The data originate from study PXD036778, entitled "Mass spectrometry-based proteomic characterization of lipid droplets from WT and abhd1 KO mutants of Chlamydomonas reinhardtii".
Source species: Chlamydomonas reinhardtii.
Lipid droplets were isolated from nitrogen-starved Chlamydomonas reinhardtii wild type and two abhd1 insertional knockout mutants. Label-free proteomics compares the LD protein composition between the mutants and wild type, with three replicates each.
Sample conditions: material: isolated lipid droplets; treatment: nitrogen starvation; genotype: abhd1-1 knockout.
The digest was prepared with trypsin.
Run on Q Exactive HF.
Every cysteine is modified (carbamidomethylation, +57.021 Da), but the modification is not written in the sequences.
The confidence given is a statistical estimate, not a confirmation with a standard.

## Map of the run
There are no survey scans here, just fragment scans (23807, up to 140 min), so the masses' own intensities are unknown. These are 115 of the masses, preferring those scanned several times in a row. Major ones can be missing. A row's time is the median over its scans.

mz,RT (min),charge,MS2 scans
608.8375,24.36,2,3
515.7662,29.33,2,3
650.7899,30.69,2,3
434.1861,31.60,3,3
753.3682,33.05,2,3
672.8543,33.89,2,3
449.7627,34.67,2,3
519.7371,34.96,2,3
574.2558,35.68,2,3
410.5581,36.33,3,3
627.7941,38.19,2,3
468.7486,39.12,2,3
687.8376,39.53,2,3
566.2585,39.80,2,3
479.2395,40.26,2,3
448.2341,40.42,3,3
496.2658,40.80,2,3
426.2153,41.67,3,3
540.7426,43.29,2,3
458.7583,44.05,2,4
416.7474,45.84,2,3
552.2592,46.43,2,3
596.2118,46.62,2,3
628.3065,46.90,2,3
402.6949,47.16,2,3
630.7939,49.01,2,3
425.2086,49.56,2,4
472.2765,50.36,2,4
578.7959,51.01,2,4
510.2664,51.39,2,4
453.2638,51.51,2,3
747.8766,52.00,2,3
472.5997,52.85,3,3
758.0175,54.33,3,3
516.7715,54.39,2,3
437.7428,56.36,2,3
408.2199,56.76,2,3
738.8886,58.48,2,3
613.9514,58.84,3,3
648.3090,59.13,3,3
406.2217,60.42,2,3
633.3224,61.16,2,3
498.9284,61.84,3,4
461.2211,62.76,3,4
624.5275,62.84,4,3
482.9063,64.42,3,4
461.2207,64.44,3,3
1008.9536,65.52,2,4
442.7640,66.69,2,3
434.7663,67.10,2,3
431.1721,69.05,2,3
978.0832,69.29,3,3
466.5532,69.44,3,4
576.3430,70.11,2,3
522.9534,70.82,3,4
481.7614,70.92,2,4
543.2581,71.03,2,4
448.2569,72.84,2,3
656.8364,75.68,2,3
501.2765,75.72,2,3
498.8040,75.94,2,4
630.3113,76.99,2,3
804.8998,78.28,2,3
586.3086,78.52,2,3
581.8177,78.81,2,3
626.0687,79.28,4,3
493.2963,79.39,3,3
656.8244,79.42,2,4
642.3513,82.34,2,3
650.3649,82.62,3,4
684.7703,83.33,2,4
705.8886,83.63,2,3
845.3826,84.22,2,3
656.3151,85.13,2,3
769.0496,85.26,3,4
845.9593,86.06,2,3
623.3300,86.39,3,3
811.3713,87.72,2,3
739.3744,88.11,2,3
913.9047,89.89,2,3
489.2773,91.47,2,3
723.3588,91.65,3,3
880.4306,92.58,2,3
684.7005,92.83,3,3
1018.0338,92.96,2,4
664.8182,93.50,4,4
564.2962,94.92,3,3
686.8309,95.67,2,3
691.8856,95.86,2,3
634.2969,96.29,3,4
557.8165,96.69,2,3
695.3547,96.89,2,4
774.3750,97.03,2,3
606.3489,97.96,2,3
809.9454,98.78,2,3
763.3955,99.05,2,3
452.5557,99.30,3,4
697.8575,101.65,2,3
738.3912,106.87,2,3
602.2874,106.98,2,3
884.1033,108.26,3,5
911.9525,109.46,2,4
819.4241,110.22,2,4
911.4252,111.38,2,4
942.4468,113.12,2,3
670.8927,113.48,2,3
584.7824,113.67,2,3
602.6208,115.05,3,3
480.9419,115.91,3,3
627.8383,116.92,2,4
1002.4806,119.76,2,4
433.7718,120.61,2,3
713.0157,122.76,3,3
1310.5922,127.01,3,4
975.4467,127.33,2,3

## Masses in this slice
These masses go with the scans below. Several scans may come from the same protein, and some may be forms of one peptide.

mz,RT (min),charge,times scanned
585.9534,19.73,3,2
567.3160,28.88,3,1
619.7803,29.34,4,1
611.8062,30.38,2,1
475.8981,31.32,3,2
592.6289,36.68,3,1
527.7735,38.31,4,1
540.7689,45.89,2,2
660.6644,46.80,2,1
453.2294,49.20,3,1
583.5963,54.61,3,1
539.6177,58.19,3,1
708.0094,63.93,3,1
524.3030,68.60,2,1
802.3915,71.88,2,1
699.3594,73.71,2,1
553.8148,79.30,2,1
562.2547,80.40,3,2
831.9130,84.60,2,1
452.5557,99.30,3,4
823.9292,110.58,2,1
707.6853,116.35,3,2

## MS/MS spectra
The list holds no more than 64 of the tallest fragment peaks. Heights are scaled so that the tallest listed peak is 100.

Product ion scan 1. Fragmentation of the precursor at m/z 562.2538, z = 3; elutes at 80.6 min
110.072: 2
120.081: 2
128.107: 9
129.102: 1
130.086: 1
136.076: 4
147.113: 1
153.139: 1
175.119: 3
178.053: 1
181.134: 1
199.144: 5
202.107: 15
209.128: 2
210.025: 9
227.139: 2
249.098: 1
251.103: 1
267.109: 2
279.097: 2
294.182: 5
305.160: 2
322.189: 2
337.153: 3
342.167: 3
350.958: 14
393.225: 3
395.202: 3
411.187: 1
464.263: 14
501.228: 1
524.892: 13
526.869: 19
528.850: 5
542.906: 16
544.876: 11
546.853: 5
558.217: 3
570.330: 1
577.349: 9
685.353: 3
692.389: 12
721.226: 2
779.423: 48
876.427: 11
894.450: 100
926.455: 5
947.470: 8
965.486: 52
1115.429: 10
Candidates:
#1 [Acetyl]-SHKPDDDYDYLFK - 90%
Protein: Ras-related protein YPTC6 (YPTC6, Q39572)
Annotation: 110.072 [H immonium]; 120.081 [F immonium]; 129.102 [y1-H2O]; 130.086 [y1-NH3]; 136.076 [Y immonium]; 147.113 [y1]; 249.098 [b2-H2O]; 267.109 [b2]; 294.182 [y2]; 395.202 [b3]; 558.217 [b9++]; 570.330 [y4]; 685.353 [y5]; 1115.429 [b9]

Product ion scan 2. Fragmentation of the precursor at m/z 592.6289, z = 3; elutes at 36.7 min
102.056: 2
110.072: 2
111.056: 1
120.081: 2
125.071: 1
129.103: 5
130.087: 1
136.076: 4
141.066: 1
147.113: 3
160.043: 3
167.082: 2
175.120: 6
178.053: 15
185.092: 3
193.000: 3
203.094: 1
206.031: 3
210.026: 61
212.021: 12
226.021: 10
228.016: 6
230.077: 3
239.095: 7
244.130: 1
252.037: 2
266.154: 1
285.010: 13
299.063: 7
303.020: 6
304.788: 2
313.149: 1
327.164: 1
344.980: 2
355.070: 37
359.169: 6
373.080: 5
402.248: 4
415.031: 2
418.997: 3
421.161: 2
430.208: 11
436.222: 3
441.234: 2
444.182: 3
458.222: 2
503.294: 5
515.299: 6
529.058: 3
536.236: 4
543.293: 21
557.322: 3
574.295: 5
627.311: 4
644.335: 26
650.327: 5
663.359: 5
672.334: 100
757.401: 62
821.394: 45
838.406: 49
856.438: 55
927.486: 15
Candidates:
#1 RSDALEPSVGNM[Oxidation]TQVR - 99%
Protein: ditrans,polycis-polyprenyl diphosphate synthase [(2E,6E)-farnesyldiphosphate specific] (CHLRE_17g699650v5, A0A2K3CNU5)
Annotation: 102.056 [E immonium]; 175.120 [y1]; 244.130 [int(SVG)]; 359.169 [b3]; 402.248 [y3]; 430.208 [b4]; 503.294 [y4]; 515.299 [a5]; 543.293 [b5]; 644.335 [a6]; 650.327 [y5]; 672.334 [b6]; 757.401 [y7-CH4SO]; 821.394 [y7]; 838.406 [b8-H2O]

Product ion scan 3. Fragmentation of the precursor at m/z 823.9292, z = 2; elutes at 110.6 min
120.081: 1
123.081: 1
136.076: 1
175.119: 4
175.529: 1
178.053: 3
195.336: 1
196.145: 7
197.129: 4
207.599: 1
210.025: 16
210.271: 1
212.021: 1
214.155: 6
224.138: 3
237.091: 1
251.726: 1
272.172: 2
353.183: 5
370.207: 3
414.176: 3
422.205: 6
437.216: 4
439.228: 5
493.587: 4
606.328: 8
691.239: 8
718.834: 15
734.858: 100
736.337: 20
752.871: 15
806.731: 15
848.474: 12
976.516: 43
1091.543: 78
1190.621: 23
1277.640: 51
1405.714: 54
Candidates:
#1 QIQSVDQEIFNAVR - 99%
Protein: Uncharacterized protein (CHLRE_06g259600v5, A0A2K3DMM6)
Annotation: 120.081 [F immonium]; 175.119 [y1]; 214.155 [a2]; 224.138 [b2-H2O]; 353.183 [b3-NH3]; 370.207 [b3]; 439.228 [b4-H2O]; 606.328 [y5]; 848.474 [y7]; 976.516 [y8]; 1091.543 [y9]; 1190.621 [y10]; 1277.640 [y11]; 1405.714 [y12]

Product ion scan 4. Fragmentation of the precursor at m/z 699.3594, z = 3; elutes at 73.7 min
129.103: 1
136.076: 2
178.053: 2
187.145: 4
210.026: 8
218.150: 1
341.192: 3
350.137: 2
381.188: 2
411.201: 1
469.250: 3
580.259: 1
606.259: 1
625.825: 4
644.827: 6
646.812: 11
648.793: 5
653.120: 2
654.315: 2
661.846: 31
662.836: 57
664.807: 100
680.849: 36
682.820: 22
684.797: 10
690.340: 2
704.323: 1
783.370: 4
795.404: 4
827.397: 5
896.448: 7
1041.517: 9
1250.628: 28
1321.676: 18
Candidates:
#1 LAQGEYIAPEKIENTYTR - 90%
Protein: Long-chain-fatty-acid--CoA ligase (CHLRE_12g507400v5, A0A2K3D2U0)
Annotation: 136.076 [Y immonium]; 625.825 [y10++]; 654.315 [y5]; 783.370 [y6]; 896.448 [y7]; 1250.628 [y10]; 1321.676 [y11]

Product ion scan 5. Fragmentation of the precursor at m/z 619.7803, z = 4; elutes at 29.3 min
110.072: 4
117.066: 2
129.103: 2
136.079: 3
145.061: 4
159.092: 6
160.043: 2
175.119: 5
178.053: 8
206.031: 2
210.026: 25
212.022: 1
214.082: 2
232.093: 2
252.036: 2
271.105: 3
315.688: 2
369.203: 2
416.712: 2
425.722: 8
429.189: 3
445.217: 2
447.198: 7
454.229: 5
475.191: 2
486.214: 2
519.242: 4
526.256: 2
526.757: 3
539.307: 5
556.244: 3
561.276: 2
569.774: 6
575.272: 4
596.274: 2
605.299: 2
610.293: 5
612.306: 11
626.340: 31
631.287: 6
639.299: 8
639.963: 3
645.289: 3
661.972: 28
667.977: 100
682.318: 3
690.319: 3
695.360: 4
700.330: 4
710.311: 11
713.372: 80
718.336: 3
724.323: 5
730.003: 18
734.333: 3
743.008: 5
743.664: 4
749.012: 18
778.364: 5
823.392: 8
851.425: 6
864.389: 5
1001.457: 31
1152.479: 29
Candidates:
#1 SGSGWSSSRGPYESGSGHSSGLGHR - 99%
Protein: Hornerin (HRNR, Q86YZ3, Homo sapiens), a common contaminant
Annotation: 110.072 [H immonium]; 117.066 [a2]; 145.061 [b2]; 159.092 [W immonium]; 175.119 [y1]; 214.082 [b3-H2O]; 232.093 [b3]; 271.105 [b4-H2O]; 369.203 [y3]; 416.712 [y8-H2O++]; 425.722 [y8++]; 447.198 [a5]; 454.229 [y9++]; 475.191 [b5]; 526.256 [y11++]; 539.307 [y5]; 569.774 [y12++]; 626.340 [y6]; 667.977 [y20+++]; 695.360 [y7-H2O]; 713.372 [y7]; 730.003 [y21+++]; 749.012 [y22+++]; 1001.457 [y20++]

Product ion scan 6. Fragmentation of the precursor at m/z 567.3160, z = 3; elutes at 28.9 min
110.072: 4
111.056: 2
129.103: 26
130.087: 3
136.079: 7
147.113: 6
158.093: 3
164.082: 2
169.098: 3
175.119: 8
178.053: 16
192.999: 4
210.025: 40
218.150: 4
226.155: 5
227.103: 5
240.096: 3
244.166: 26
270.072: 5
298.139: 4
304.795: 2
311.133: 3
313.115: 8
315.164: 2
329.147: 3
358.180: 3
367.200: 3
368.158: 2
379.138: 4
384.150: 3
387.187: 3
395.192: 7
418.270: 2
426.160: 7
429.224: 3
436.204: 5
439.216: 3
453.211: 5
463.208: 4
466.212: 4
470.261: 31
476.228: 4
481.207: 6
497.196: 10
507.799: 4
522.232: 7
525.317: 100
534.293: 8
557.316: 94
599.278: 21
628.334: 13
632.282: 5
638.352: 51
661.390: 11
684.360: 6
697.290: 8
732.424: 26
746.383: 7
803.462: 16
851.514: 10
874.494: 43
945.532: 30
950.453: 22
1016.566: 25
Candidates:
#1 VKAEQQAAAAAKDTVAK - 99%
Protein: Uncharacterized protein (CHLRE_06g259600v5, A0A2K3DMM6)
Annotation: 129.103 [y1-H2O]; 130.087 [y1-NH3]; 147.113 [y1]; 218.150 [y2]; 311.133 [int(AEQ-H2O)]; 315.164 [int(AKD)]; 329.147 [int(AEQ)]; 387.187 [int(DTVA)]; 418.270 [y4]; 534.293 [y16+++]; 628.334 [y13-NH3++]; 661.390 [y6]; 684.360 [b6]; 732.424 [y7]; 803.462 [y8]; 874.494 [y9]; 945.532 [y10]; 1016.566 [y11]

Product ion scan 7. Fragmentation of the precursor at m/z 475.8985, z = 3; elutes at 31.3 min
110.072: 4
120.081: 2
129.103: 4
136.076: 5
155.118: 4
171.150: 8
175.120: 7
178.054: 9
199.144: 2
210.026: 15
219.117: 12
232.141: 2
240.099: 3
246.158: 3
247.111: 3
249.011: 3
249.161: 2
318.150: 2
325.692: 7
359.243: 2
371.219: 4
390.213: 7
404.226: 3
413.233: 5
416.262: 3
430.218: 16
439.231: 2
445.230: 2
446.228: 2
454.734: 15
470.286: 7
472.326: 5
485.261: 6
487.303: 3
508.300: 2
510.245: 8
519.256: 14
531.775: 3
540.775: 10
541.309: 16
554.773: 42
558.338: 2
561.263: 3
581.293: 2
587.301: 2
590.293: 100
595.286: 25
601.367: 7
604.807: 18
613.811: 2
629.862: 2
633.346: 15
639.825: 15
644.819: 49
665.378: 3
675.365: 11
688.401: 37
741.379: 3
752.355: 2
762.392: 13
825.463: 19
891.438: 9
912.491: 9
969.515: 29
Candidates:
#1 M[Oxidation]VAAEEEYVRGR - 99%
Protein: Uncharacterized protein (CHLRE_10g444800v5, A8IHW6)
Annotation: 136.076 [Y immonium]; 175.120 [y1]; 219.117 [a2]; 232.141 [y2]; 247.111 [b2]; 318.150 [b3]; 325.692 [y5++]; 371.219 [y3-NH3]; 390.213 [y6++]; 454.734 [y7++]; 470.286 [y4-NH3]; 510.245 [y8-H2O++]; 519.256 [y8++]; 554.773 [y9++]; 581.293 [y10-H2O++]; 590.293 [y10++]; 633.346 [y5-NH3]; 639.825 [y11++]; 762.392 [y6-NH3]; 891.438 [y7-NH3]

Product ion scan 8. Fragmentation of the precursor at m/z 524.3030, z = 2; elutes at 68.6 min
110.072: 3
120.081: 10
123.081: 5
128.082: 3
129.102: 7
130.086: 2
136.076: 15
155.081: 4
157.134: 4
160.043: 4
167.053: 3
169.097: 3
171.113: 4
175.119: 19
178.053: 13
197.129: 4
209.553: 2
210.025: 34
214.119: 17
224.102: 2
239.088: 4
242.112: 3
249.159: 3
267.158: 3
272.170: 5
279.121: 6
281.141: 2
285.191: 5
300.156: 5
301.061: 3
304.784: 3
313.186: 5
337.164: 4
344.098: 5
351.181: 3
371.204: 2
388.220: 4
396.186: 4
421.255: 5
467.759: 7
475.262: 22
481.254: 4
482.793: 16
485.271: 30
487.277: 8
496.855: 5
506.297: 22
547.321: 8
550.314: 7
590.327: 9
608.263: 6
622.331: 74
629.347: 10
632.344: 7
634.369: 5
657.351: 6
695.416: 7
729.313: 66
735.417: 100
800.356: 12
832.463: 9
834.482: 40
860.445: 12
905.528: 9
Candidates:
#1 AAAVLFSNVR - 99%
Protein: dolichyl-phosphate beta-glucosyltransferase (CHLRE_16g652850v5, A0A2K3CSY8)
Annotation: 120.081 [F immonium]; 171.113 [int(AV)]; 175.119 [y1]; 214.119 [b3]; 285.191 [a4]; 313.186 [b4]; 371.204 [y3-NH3]; 475.262 [y4]; 622.331 [y5]; 735.417 [y6]; 834.482 [y7]; 905.528 [y8]

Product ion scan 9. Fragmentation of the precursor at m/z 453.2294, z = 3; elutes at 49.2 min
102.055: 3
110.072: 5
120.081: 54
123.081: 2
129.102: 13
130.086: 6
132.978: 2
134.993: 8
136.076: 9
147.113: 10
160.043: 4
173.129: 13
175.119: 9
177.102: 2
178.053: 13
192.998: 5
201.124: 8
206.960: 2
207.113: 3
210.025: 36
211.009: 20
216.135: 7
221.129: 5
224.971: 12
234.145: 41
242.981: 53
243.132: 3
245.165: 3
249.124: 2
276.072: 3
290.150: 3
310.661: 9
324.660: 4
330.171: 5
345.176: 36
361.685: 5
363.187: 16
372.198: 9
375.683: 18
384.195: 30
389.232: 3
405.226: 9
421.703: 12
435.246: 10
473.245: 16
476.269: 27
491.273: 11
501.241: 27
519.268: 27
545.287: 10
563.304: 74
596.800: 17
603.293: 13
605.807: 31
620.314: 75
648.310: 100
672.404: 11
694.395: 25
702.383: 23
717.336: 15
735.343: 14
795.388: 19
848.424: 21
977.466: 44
Candidates:
#1 FTRNEFSLESK - 99%
Protein: Ras-related protein YPTC6 (YPTC6, Q39572)
Annotation: 102.055 [E immonium]; 120.081 [F immonium]; 129.102 [y1-H2O]; 130.086 [y1-NH3]; 147.113 [y1]; 173.129 [int(SL-CO)]; 201.124 [int(SL)]; 216.135 [y2-H2O]; 221.129 [a2]; 234.145 [y2]; 243.132 [int(LE)]; 249.124 [b2]; 324.660 [b5++]; 345.176 [y3-H2O]; 363.187 [y3]; 372.198 [int(TRN)]; 405.226 [b3]; 476.269 [y4]; 491.273 [a4]; 501.241 [int(TRNE)]; 519.268 [b4]; 563.304 [y5]; 596.800 [y10-H2O++]; 605.807 [y10++]; 620.314 [a5]; 648.310 [b5]

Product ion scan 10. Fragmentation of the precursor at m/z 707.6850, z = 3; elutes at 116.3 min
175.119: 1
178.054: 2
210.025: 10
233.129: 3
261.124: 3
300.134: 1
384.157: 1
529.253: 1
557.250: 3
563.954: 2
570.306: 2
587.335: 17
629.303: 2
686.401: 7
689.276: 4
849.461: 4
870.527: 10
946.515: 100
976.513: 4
Candidates: not identified

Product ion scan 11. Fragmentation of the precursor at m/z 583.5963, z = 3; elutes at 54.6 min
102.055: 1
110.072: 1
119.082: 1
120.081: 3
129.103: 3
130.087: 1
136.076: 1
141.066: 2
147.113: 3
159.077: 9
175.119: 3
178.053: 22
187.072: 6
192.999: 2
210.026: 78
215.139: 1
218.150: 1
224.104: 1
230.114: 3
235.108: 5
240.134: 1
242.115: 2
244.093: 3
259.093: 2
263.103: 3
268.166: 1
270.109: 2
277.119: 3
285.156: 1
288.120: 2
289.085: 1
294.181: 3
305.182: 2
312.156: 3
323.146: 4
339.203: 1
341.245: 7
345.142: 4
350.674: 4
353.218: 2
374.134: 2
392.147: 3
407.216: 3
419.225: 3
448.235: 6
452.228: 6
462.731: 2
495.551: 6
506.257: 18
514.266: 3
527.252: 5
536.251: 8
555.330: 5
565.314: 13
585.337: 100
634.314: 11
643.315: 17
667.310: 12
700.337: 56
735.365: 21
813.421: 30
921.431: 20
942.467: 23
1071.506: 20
Candidates:
#1 DATQDFEEIGHSNSAK - 99%
Protein: Uncharacterized protein (CHLRE_16g659350v5, A8J8L3)
Annotation: 102.055 [E immonium]; 110.072 [H immonium]; 120.081 [F immonium]; 129.103 [y1-H2O]; 130.087 [y1-NH3]; 147.113 [y1]; 159.077 [a2]; 187.072 [b2]; 218.150 [y2]; 270.109 [b3-H2O]; 288.120 [b3]; 305.182 [y3]; 345.142 [int(TQD)]; 350.674 [y7++]; 374.134 [int(DFE-H2O)]; 392.147 [int(DFE)]; 407.216 [y8++]; 419.225 [y4]; 462.731 [y9-H2O++]; 506.257 [y5]; 527.252 [y10-H2O++]; 536.251 [y10++]; 643.315 [y6]; 667.310 [y12++]; 700.337 [y7]; 813.421 [y8]; 942.467 [y9]; 1071.506 [y10]

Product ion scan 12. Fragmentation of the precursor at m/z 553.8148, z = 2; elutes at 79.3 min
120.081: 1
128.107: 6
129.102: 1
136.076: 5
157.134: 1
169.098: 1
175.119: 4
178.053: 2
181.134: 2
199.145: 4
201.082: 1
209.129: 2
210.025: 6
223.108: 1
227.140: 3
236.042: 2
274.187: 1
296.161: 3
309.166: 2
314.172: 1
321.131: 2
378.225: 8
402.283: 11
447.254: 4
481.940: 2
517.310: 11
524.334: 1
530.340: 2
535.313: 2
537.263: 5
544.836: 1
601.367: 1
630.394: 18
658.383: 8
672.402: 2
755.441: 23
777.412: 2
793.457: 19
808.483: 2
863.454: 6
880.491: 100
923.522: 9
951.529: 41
Candidates:
#1 [Acetyl]-LASYLDKVR - 85%
#2 something else - 15%
Protein: Keratin, type I cytoskeletal 10 (KRT10, P13645, Homo sapiens) (or a close relative), a common contaminant
Annotation: 128.107 [a1]; 136.076 [Y immonium]; 175.119 [y1]; 199.145 [a2]; 209.129 [b2-H2O]; 227.140 [b2]; 274.187 [y2]; 296.161 [b3-H2O]; 314.172 [b3]; 402.283 [y3]; 517.310 [y4]; 630.394 [y5]; 793.457 [y6]; 880.491 [y7]; 951.529 [y8]

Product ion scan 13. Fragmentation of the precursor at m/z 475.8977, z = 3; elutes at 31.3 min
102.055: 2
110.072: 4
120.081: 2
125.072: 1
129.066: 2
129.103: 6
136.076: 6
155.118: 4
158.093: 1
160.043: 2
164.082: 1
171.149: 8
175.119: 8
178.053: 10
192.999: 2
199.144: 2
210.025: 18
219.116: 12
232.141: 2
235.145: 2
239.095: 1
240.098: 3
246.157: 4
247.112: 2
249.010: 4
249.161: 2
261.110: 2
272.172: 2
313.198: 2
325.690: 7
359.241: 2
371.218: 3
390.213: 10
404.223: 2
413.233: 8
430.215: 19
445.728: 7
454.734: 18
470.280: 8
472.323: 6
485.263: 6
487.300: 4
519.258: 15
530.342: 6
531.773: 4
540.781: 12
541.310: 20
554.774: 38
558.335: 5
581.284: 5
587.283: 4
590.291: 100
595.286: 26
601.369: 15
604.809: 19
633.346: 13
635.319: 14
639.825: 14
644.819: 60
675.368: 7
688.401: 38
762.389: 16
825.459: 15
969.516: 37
Same precursor as scan 7 and at about the same time. Recurring here: scan 7's y2, y5++, y6++, y7++, y8++, y9++, y10++ and y11++.
Candidates:
#1 M[Oxidation]VAAEEEYVRGR - 99%
Protein: Uncharacterized protein (CHLRE_10g444800v5, A8IHW6)
Annotation: 102.055 [E immonium]; 136.076 [Y immonium]; 158.093 [y1-NH3]; 175.119 [y1]; 219.116 [a2]; 232.141 [y2]; 247.112 [b2]; 313.198 [int(VRG)]; 325.690 [y5++]; 371.218 [y3-NH3]; 390.213 [y6++]; 445.728 [y7-H2O++]; 454.734 [y7++]; 470.280 [y4-NH3]; 519.258 [y8++]; 554.774 [y9++]; 581.284 [y10-H2O++]; 590.291 [y10++]; 633.346 [y5-NH3]; 639.825 [y11++]; 762.389 [y6-NH3]

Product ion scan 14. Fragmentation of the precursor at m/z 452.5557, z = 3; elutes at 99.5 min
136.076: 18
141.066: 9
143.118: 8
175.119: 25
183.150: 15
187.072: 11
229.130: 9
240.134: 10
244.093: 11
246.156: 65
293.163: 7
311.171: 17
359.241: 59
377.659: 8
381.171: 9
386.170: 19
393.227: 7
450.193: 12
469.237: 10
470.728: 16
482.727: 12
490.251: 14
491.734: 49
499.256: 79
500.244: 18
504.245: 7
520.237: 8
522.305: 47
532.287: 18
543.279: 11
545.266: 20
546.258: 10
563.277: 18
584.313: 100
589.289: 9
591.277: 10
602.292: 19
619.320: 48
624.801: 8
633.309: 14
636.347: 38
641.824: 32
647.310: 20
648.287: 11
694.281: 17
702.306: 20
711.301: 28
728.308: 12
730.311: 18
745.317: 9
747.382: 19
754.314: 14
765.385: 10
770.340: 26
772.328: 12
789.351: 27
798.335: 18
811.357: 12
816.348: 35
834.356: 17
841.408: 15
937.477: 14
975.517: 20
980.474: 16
Candidates: none found

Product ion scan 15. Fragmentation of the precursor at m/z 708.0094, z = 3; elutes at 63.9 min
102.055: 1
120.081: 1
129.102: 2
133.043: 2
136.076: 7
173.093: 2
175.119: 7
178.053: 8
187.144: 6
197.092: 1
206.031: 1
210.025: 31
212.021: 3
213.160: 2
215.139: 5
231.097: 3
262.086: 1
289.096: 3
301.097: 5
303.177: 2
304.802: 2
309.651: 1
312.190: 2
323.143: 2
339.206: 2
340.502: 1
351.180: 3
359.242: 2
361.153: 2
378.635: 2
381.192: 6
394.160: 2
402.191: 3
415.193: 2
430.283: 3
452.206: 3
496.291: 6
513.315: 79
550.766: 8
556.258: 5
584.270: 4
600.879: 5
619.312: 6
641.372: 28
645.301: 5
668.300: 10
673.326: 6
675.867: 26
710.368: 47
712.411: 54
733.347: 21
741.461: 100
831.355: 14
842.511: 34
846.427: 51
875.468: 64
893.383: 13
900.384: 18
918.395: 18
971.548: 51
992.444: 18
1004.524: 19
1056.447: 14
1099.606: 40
Candidates:
#1 ATETHQYSVTEYAQPLQR - 99%
Protein: Uncharacterized protein (CHLRE_08g358579v5, A0A2K3DGA3)
Annotation: 102.055 [E immonium]; 136.076 [Y immonium]; 173.093 [b2]; 175.119 [y1]; 303.177 [y2]; 394.160 [int(TEY)]; 496.291 [y4-NH3]; 513.315 [y4]; 641.372 [y5]; 668.300 [b6]; 712.411 [y6]; 831.355 [b7]; 875.468 [y7]; 900.384 [b8-H2O]; 918.395 [b8]; 1004.524 [y8]

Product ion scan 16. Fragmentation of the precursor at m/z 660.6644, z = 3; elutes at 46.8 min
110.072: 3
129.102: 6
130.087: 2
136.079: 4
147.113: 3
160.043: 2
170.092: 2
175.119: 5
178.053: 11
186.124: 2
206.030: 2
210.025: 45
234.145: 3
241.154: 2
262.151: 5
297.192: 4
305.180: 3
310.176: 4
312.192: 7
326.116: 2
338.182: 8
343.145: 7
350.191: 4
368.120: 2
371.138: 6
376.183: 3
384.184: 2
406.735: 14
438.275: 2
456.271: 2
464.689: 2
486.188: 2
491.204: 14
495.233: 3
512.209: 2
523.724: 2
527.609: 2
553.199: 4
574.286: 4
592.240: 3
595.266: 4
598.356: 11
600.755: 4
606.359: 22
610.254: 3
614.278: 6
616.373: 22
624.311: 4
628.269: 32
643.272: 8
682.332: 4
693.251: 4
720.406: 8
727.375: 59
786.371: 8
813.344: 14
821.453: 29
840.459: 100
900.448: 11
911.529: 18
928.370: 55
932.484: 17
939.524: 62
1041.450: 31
Candidates:
#1 IGEGRDVIVIDNAHDDGGK - 99%
Protein: Ras-related protein YPTC6 (YPTC6, Q39572)
Annotation: 110.072 [H immonium]; 129.102 [y1-H2O]; 130.087 [y1-NH3]; 147.113 [y1]; 186.124 [y2-H2O]; 368.120 [int(HDD)]; 376.183 [y4]; 464.689 [y9++]; 491.204 [y5]; 610.254 [y6-H2O]; 628.269 [y6]; 727.375 [b7]; 813.344 [y8]; 840.459 [b8]; 911.529 [a9]; 928.370 [y9]; 939.524 [b9]; 1041.450 [y10]

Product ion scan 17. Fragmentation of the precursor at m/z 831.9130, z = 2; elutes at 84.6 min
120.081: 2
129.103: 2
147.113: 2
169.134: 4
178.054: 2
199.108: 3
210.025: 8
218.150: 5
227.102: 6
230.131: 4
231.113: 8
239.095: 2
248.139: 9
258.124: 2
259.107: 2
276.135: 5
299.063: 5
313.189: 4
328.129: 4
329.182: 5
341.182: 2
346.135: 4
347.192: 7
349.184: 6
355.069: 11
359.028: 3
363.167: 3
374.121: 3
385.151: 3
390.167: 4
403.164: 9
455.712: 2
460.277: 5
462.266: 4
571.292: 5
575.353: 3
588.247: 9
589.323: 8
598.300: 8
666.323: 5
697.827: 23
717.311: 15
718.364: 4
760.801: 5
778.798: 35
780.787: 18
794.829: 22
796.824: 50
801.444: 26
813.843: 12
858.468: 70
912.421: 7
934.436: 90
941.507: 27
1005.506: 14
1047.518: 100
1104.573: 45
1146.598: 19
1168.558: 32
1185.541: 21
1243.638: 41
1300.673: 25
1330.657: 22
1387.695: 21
Candidates:
#1 QFSGPVLTDEEIEAK - 99%
Protein: Uncharacterized protein (CHLRE_06g251000v5, A8HYQ6)
Annotation: 120.081 [F immonium]; 129.103 [y1-H2O]; 147.113 [y1]; 218.150 [y2]; 248.139 [a2]; 258.124 [b2-H2O]; 259.107 [b2-NH3]; 276.135 [b2]; 329.182 [y3-H2O]; 341.182 [int(SGPV)]; 346.135 [b3-NH3]; 347.192 [y3]; 363.167 [b3]; 374.121 [int(DEE)]; 403.164 [b4-NH3]; 460.277 [y4]; 589.323 [y5]; 598.300 [b6-H2O]; 718.364 [y6]; 934.436 [y8]; 1047.518 [y9]; 1146.598 [y10]; 1185.541 [b11-H2O]; 1243.638 [y11]; 1300.673 [y12]; 1387.695 [y13]

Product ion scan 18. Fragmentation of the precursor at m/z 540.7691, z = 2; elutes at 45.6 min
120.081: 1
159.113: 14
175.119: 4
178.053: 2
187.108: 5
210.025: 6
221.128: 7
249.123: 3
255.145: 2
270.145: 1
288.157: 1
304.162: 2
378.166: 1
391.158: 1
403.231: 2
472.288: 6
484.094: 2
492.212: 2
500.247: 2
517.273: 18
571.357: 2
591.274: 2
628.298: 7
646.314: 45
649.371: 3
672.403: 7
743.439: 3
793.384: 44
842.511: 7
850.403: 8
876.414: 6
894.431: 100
Candidates:
#1 SVTFENVER - 99%
Protein: Ras-related protein YPTC6 (YPTC6, Q39572)
Annotation: 120.081 [F immonium]; 159.113 [a2]; 175.119 [y1]; 187.108 [b2]; 221.128 [int(TF-CO)]; 249.123 [int(TF)]; 270.145 [b3-H2O]; 288.157 [b3]; 304.162 [y2]; 378.166 [int(TFE)]; 403.231 [y3]; 492.212 [int(TFEN)]; 500.247 [y4-NH3]; 517.273 [y4]; 646.314 [y5]; 793.384 [y6]; 876.414 [y7-H2O]; 894.431 [y7]

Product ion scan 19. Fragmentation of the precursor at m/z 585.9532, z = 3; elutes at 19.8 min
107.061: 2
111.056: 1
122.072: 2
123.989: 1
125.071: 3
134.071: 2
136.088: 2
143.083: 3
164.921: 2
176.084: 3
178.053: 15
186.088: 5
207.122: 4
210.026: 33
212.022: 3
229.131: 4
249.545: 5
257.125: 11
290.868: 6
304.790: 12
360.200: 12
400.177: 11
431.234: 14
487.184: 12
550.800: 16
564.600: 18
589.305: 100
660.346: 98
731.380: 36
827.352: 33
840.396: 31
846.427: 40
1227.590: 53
Candidates:
#1 AAGQAAAGGAGGAGGAAGTAGGAR - 90%
Protein: Uncharacterized protein (CHLRE_06g259600v5, A0A2K3DMM6)
Annotation: 125.071 [b2-H2O]; 143.083 [b2]; 186.088 [int(GQ)]; 229.131 [y2-NH3]; 257.125 [int(AGQ)]; 360.200 [y4]; 431.234 [y5]; 589.305 [y7]; 660.346 [y8]; 731.380 [y9]; 840.396 [b12]

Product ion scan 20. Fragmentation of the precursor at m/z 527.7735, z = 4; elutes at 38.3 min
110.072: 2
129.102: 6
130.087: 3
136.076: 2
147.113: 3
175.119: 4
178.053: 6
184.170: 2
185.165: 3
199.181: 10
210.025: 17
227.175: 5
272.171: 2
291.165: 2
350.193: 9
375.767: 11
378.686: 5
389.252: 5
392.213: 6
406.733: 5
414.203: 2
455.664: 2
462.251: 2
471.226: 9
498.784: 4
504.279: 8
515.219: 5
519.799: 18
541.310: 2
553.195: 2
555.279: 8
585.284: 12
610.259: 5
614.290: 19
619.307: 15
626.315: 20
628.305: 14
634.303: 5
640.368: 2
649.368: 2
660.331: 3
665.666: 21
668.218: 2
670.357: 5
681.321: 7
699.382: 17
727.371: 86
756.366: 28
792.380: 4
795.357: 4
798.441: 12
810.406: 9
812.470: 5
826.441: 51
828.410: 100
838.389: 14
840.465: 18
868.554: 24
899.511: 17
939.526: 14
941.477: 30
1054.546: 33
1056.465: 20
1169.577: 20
Compared with scan 16, the neutral mass is about 128.09 Da heavier. Recurring here: that scan's b7, b8, b9 and y1. Moved by the same mass: that scan's y4 to 504.279 (y5 here), y5 to 619.307 (y6 here), y6 to 756.366 (y7 here), y9 to 1056.465 (y10 here).
Candidates:
#1 IGEGRDVIVIDNAHDDGGKK - 99%
Protein: Ras-related protein YPTC6 (YPTC6, Q39572)
Annotation: 110.072 [H immonium]; 129.102 [y1-H2O]; 130.087 [y1-NH3]; 147.113 [y1]; 378.686 [y7++]; 389.252 [y4]; 414.203 [y8++]; 471.226 [y9++]; 504.279 [y5]; 585.284 [y11++]; 619.307 [y6]; 628.305 [b6]; 665.666 [y19+++]; 699.382 [a7]; 727.371 [b7]; 756.366 [y7]; 812.470 [a8]; 840.465 [b8]; 939.526 [b9]; 1054.546 [prec++]; 1056.465 [y10]
Another precursor seems to contribute: ILTTAYTGSK, charge 2, m/z 527.79; its peaks: 227.175 [b2]; 291.165 [y3]; 392.213 [y4]; 555.279 [y5]; 626.315 [y6]; 828.410 [y8]

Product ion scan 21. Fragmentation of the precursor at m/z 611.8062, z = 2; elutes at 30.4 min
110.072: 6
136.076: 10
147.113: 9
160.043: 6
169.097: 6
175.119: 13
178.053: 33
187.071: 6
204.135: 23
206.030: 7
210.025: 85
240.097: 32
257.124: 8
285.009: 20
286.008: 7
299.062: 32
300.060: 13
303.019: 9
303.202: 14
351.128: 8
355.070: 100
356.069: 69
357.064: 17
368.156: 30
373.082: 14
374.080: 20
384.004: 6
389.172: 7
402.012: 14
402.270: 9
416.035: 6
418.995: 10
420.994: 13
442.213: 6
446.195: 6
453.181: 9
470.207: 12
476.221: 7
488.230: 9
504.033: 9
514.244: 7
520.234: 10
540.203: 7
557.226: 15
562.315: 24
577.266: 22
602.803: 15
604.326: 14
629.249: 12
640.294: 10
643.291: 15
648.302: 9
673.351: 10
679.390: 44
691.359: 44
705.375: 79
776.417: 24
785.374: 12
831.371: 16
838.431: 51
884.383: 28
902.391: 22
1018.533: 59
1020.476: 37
Candidates:
#1 QQQFETSAVGK - 99%
Protein: Uncharacterized protein (CHLRE_02g092650v5, A8I9E5)
Annotation: 147.113 [y1]; 204.135 [y2]; 240.097 [b2-NH3]; 257.124 [b2]; 303.202 [y3]; 368.156 [b3-NH3]; 514.244 [b4-H2O]; 562.315 [y6]; 602.803 [prec-H2O++]; 643.291 [b5-H2O]; 673.351 [y7-H2O]; 691.359 [y7]; 831.371 [b7-H2O]; 838.431 [y8]; 902.391 [b8-H2O]

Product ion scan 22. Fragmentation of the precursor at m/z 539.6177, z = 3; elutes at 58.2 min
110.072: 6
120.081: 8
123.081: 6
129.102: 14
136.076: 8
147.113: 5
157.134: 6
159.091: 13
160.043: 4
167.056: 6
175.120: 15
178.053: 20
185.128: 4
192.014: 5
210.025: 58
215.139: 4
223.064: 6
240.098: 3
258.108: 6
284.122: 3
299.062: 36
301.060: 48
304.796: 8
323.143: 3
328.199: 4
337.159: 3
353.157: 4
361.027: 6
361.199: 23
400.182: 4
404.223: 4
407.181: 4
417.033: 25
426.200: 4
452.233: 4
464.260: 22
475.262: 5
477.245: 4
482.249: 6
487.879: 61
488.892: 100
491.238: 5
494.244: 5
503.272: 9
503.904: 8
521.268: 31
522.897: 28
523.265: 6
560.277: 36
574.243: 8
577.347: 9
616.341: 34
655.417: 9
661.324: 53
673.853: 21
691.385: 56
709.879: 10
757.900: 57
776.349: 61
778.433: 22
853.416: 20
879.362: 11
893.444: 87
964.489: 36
Candidates:
#1 TIKAQIWDTAGQER - 90%
Protein: Ras-related protein YPTC6 (YPTC6, Q39572)
Annotation: 159.091 [W immonium]; 175.120 [y1]; 215.139 [b2]; 560.277 [y5]; 655.417 [b6]; 661.324 [y6]; 776.349 [y7]

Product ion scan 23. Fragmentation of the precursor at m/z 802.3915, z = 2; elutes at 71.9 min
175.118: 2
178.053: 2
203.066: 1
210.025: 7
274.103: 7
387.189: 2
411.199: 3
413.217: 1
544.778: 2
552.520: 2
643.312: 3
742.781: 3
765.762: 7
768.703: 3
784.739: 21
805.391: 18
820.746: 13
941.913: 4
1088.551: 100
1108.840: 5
Candidates:
#1 SDALEPSVGNMTQVR - 90%
Protein: ditrans,polycis-polyprenyl diphosphate synthase [(2E,6E)-farnesyldiphosphate specific] (CHLRE_17g699650v5, A0A2K3CNU5)
Annotation: 175.118 [y1]; 203.066 [b2]; 274.103 [b3]; 387.189 [b4]; 544.778 [y10++]; 805.391 [y7]; 1088.551 [y10]

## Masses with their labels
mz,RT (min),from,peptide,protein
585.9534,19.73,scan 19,AAGQAAAGGAGGAGGAAGTAGGAR,Uncharacterized protein (A0A2K3DMM6)
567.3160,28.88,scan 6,VKAEQQAAAAAKDTVAK,Uncharacterized protein (A0A2K3DMM6)
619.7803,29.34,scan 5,SGSGWSSSRGPYESGSGHSSGLGHR,"HRNR of Homo sapiens, a contaminant"
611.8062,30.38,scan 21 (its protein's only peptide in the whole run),QQQFETSAVGK,Uncharacterized protein (A8I9E5) (rests on one peptide)
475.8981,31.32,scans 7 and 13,M[Oxidation]VAAEEEYVRGR,Uncharacterized protein (A8IHW6)
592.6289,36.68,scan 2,RSDALEPSVGNM[Oxidation]TQVR,"ditrans,polycis-polyprenyl diphosphate synthase [(2E,6E)-farnesyldiphosphate specific] (A0A2K3CNU5)"
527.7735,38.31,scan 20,IGEGRDVIVIDNAHDDGGKK,YPTC6
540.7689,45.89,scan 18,SVTFENVER,YPTC6
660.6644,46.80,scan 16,IGEGRDVIVIDNAHDDGGK,YPTC6
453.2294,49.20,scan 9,FTRNEFSLESK,YPTC6
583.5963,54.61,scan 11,DATQDFEEIGHSNSAK,Uncharacterized protein (A8J8L3)
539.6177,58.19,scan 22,TIKAQIWDTAGQER,YPTC6
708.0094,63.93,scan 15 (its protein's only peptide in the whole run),ATETHQYSVTEYAQPLQR,Uncharacterized protein (A0A2K3DGA3) (rests on one peptide)
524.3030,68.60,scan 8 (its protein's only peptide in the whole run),AAAVLFSNVR,dolichyl-phosphate beta-glucosyltransferase (A0A2K3CSY8) (rests on one peptide)
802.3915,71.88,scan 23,SDALEPSVGNMTQVR,"ditrans,polycis-polyprenyl diphosphate synthase [(2E,6E)-farnesyldiphosphate specific] (A0A2K3CNU5)"
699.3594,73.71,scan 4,LAQGEYIAPEKIENTYTR,Long-chain-fatty-acid--CoA ligase (A0A2K3D2U0)
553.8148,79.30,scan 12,[Acetyl]-LASYLDKVR,"KRT10 of Homo sapiens (or a close relative), a contaminant"
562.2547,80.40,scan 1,[Acetyl]-SHKPDDDYDYLFK,YPTC6
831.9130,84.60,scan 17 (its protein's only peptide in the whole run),QFSGPVLTDEEIEAK,Uncharacterized protein (A8HYQ6) (rests on one peptide)
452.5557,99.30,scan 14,unknown,-
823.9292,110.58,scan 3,QIQSVDQEIFNAVR,Uncharacterized protein (A0A2K3DMM6)
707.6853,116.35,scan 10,unknown,-

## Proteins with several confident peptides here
- Scans 1, 9, 16, 18, 20 and 22: 6 peptides of Ras-related protein YPTC6 (YPTC6, Q39572). These scans cover residues 2-14, 32-42, 60-73, 97-105 and 191-210 of its 216 residues.
- Scans 2 and 23: 2 peptides of ditrans,polycis-polyprenyl diphosphate synthase [(2E,6E)-farnesyldiphosphate specific] (CHLRE_17g699650v5, A0A2K3CNU5). These scans cover residues 154-169 of its 284 residues.
- Scans 3, 6 and 19: 3 peptides of Uncharacterized protein (CHLRE_06g259600v5, A0A2K3DMM6). These scans cover residues 93-106, 454-470 and 878-901 of its 1040 residues.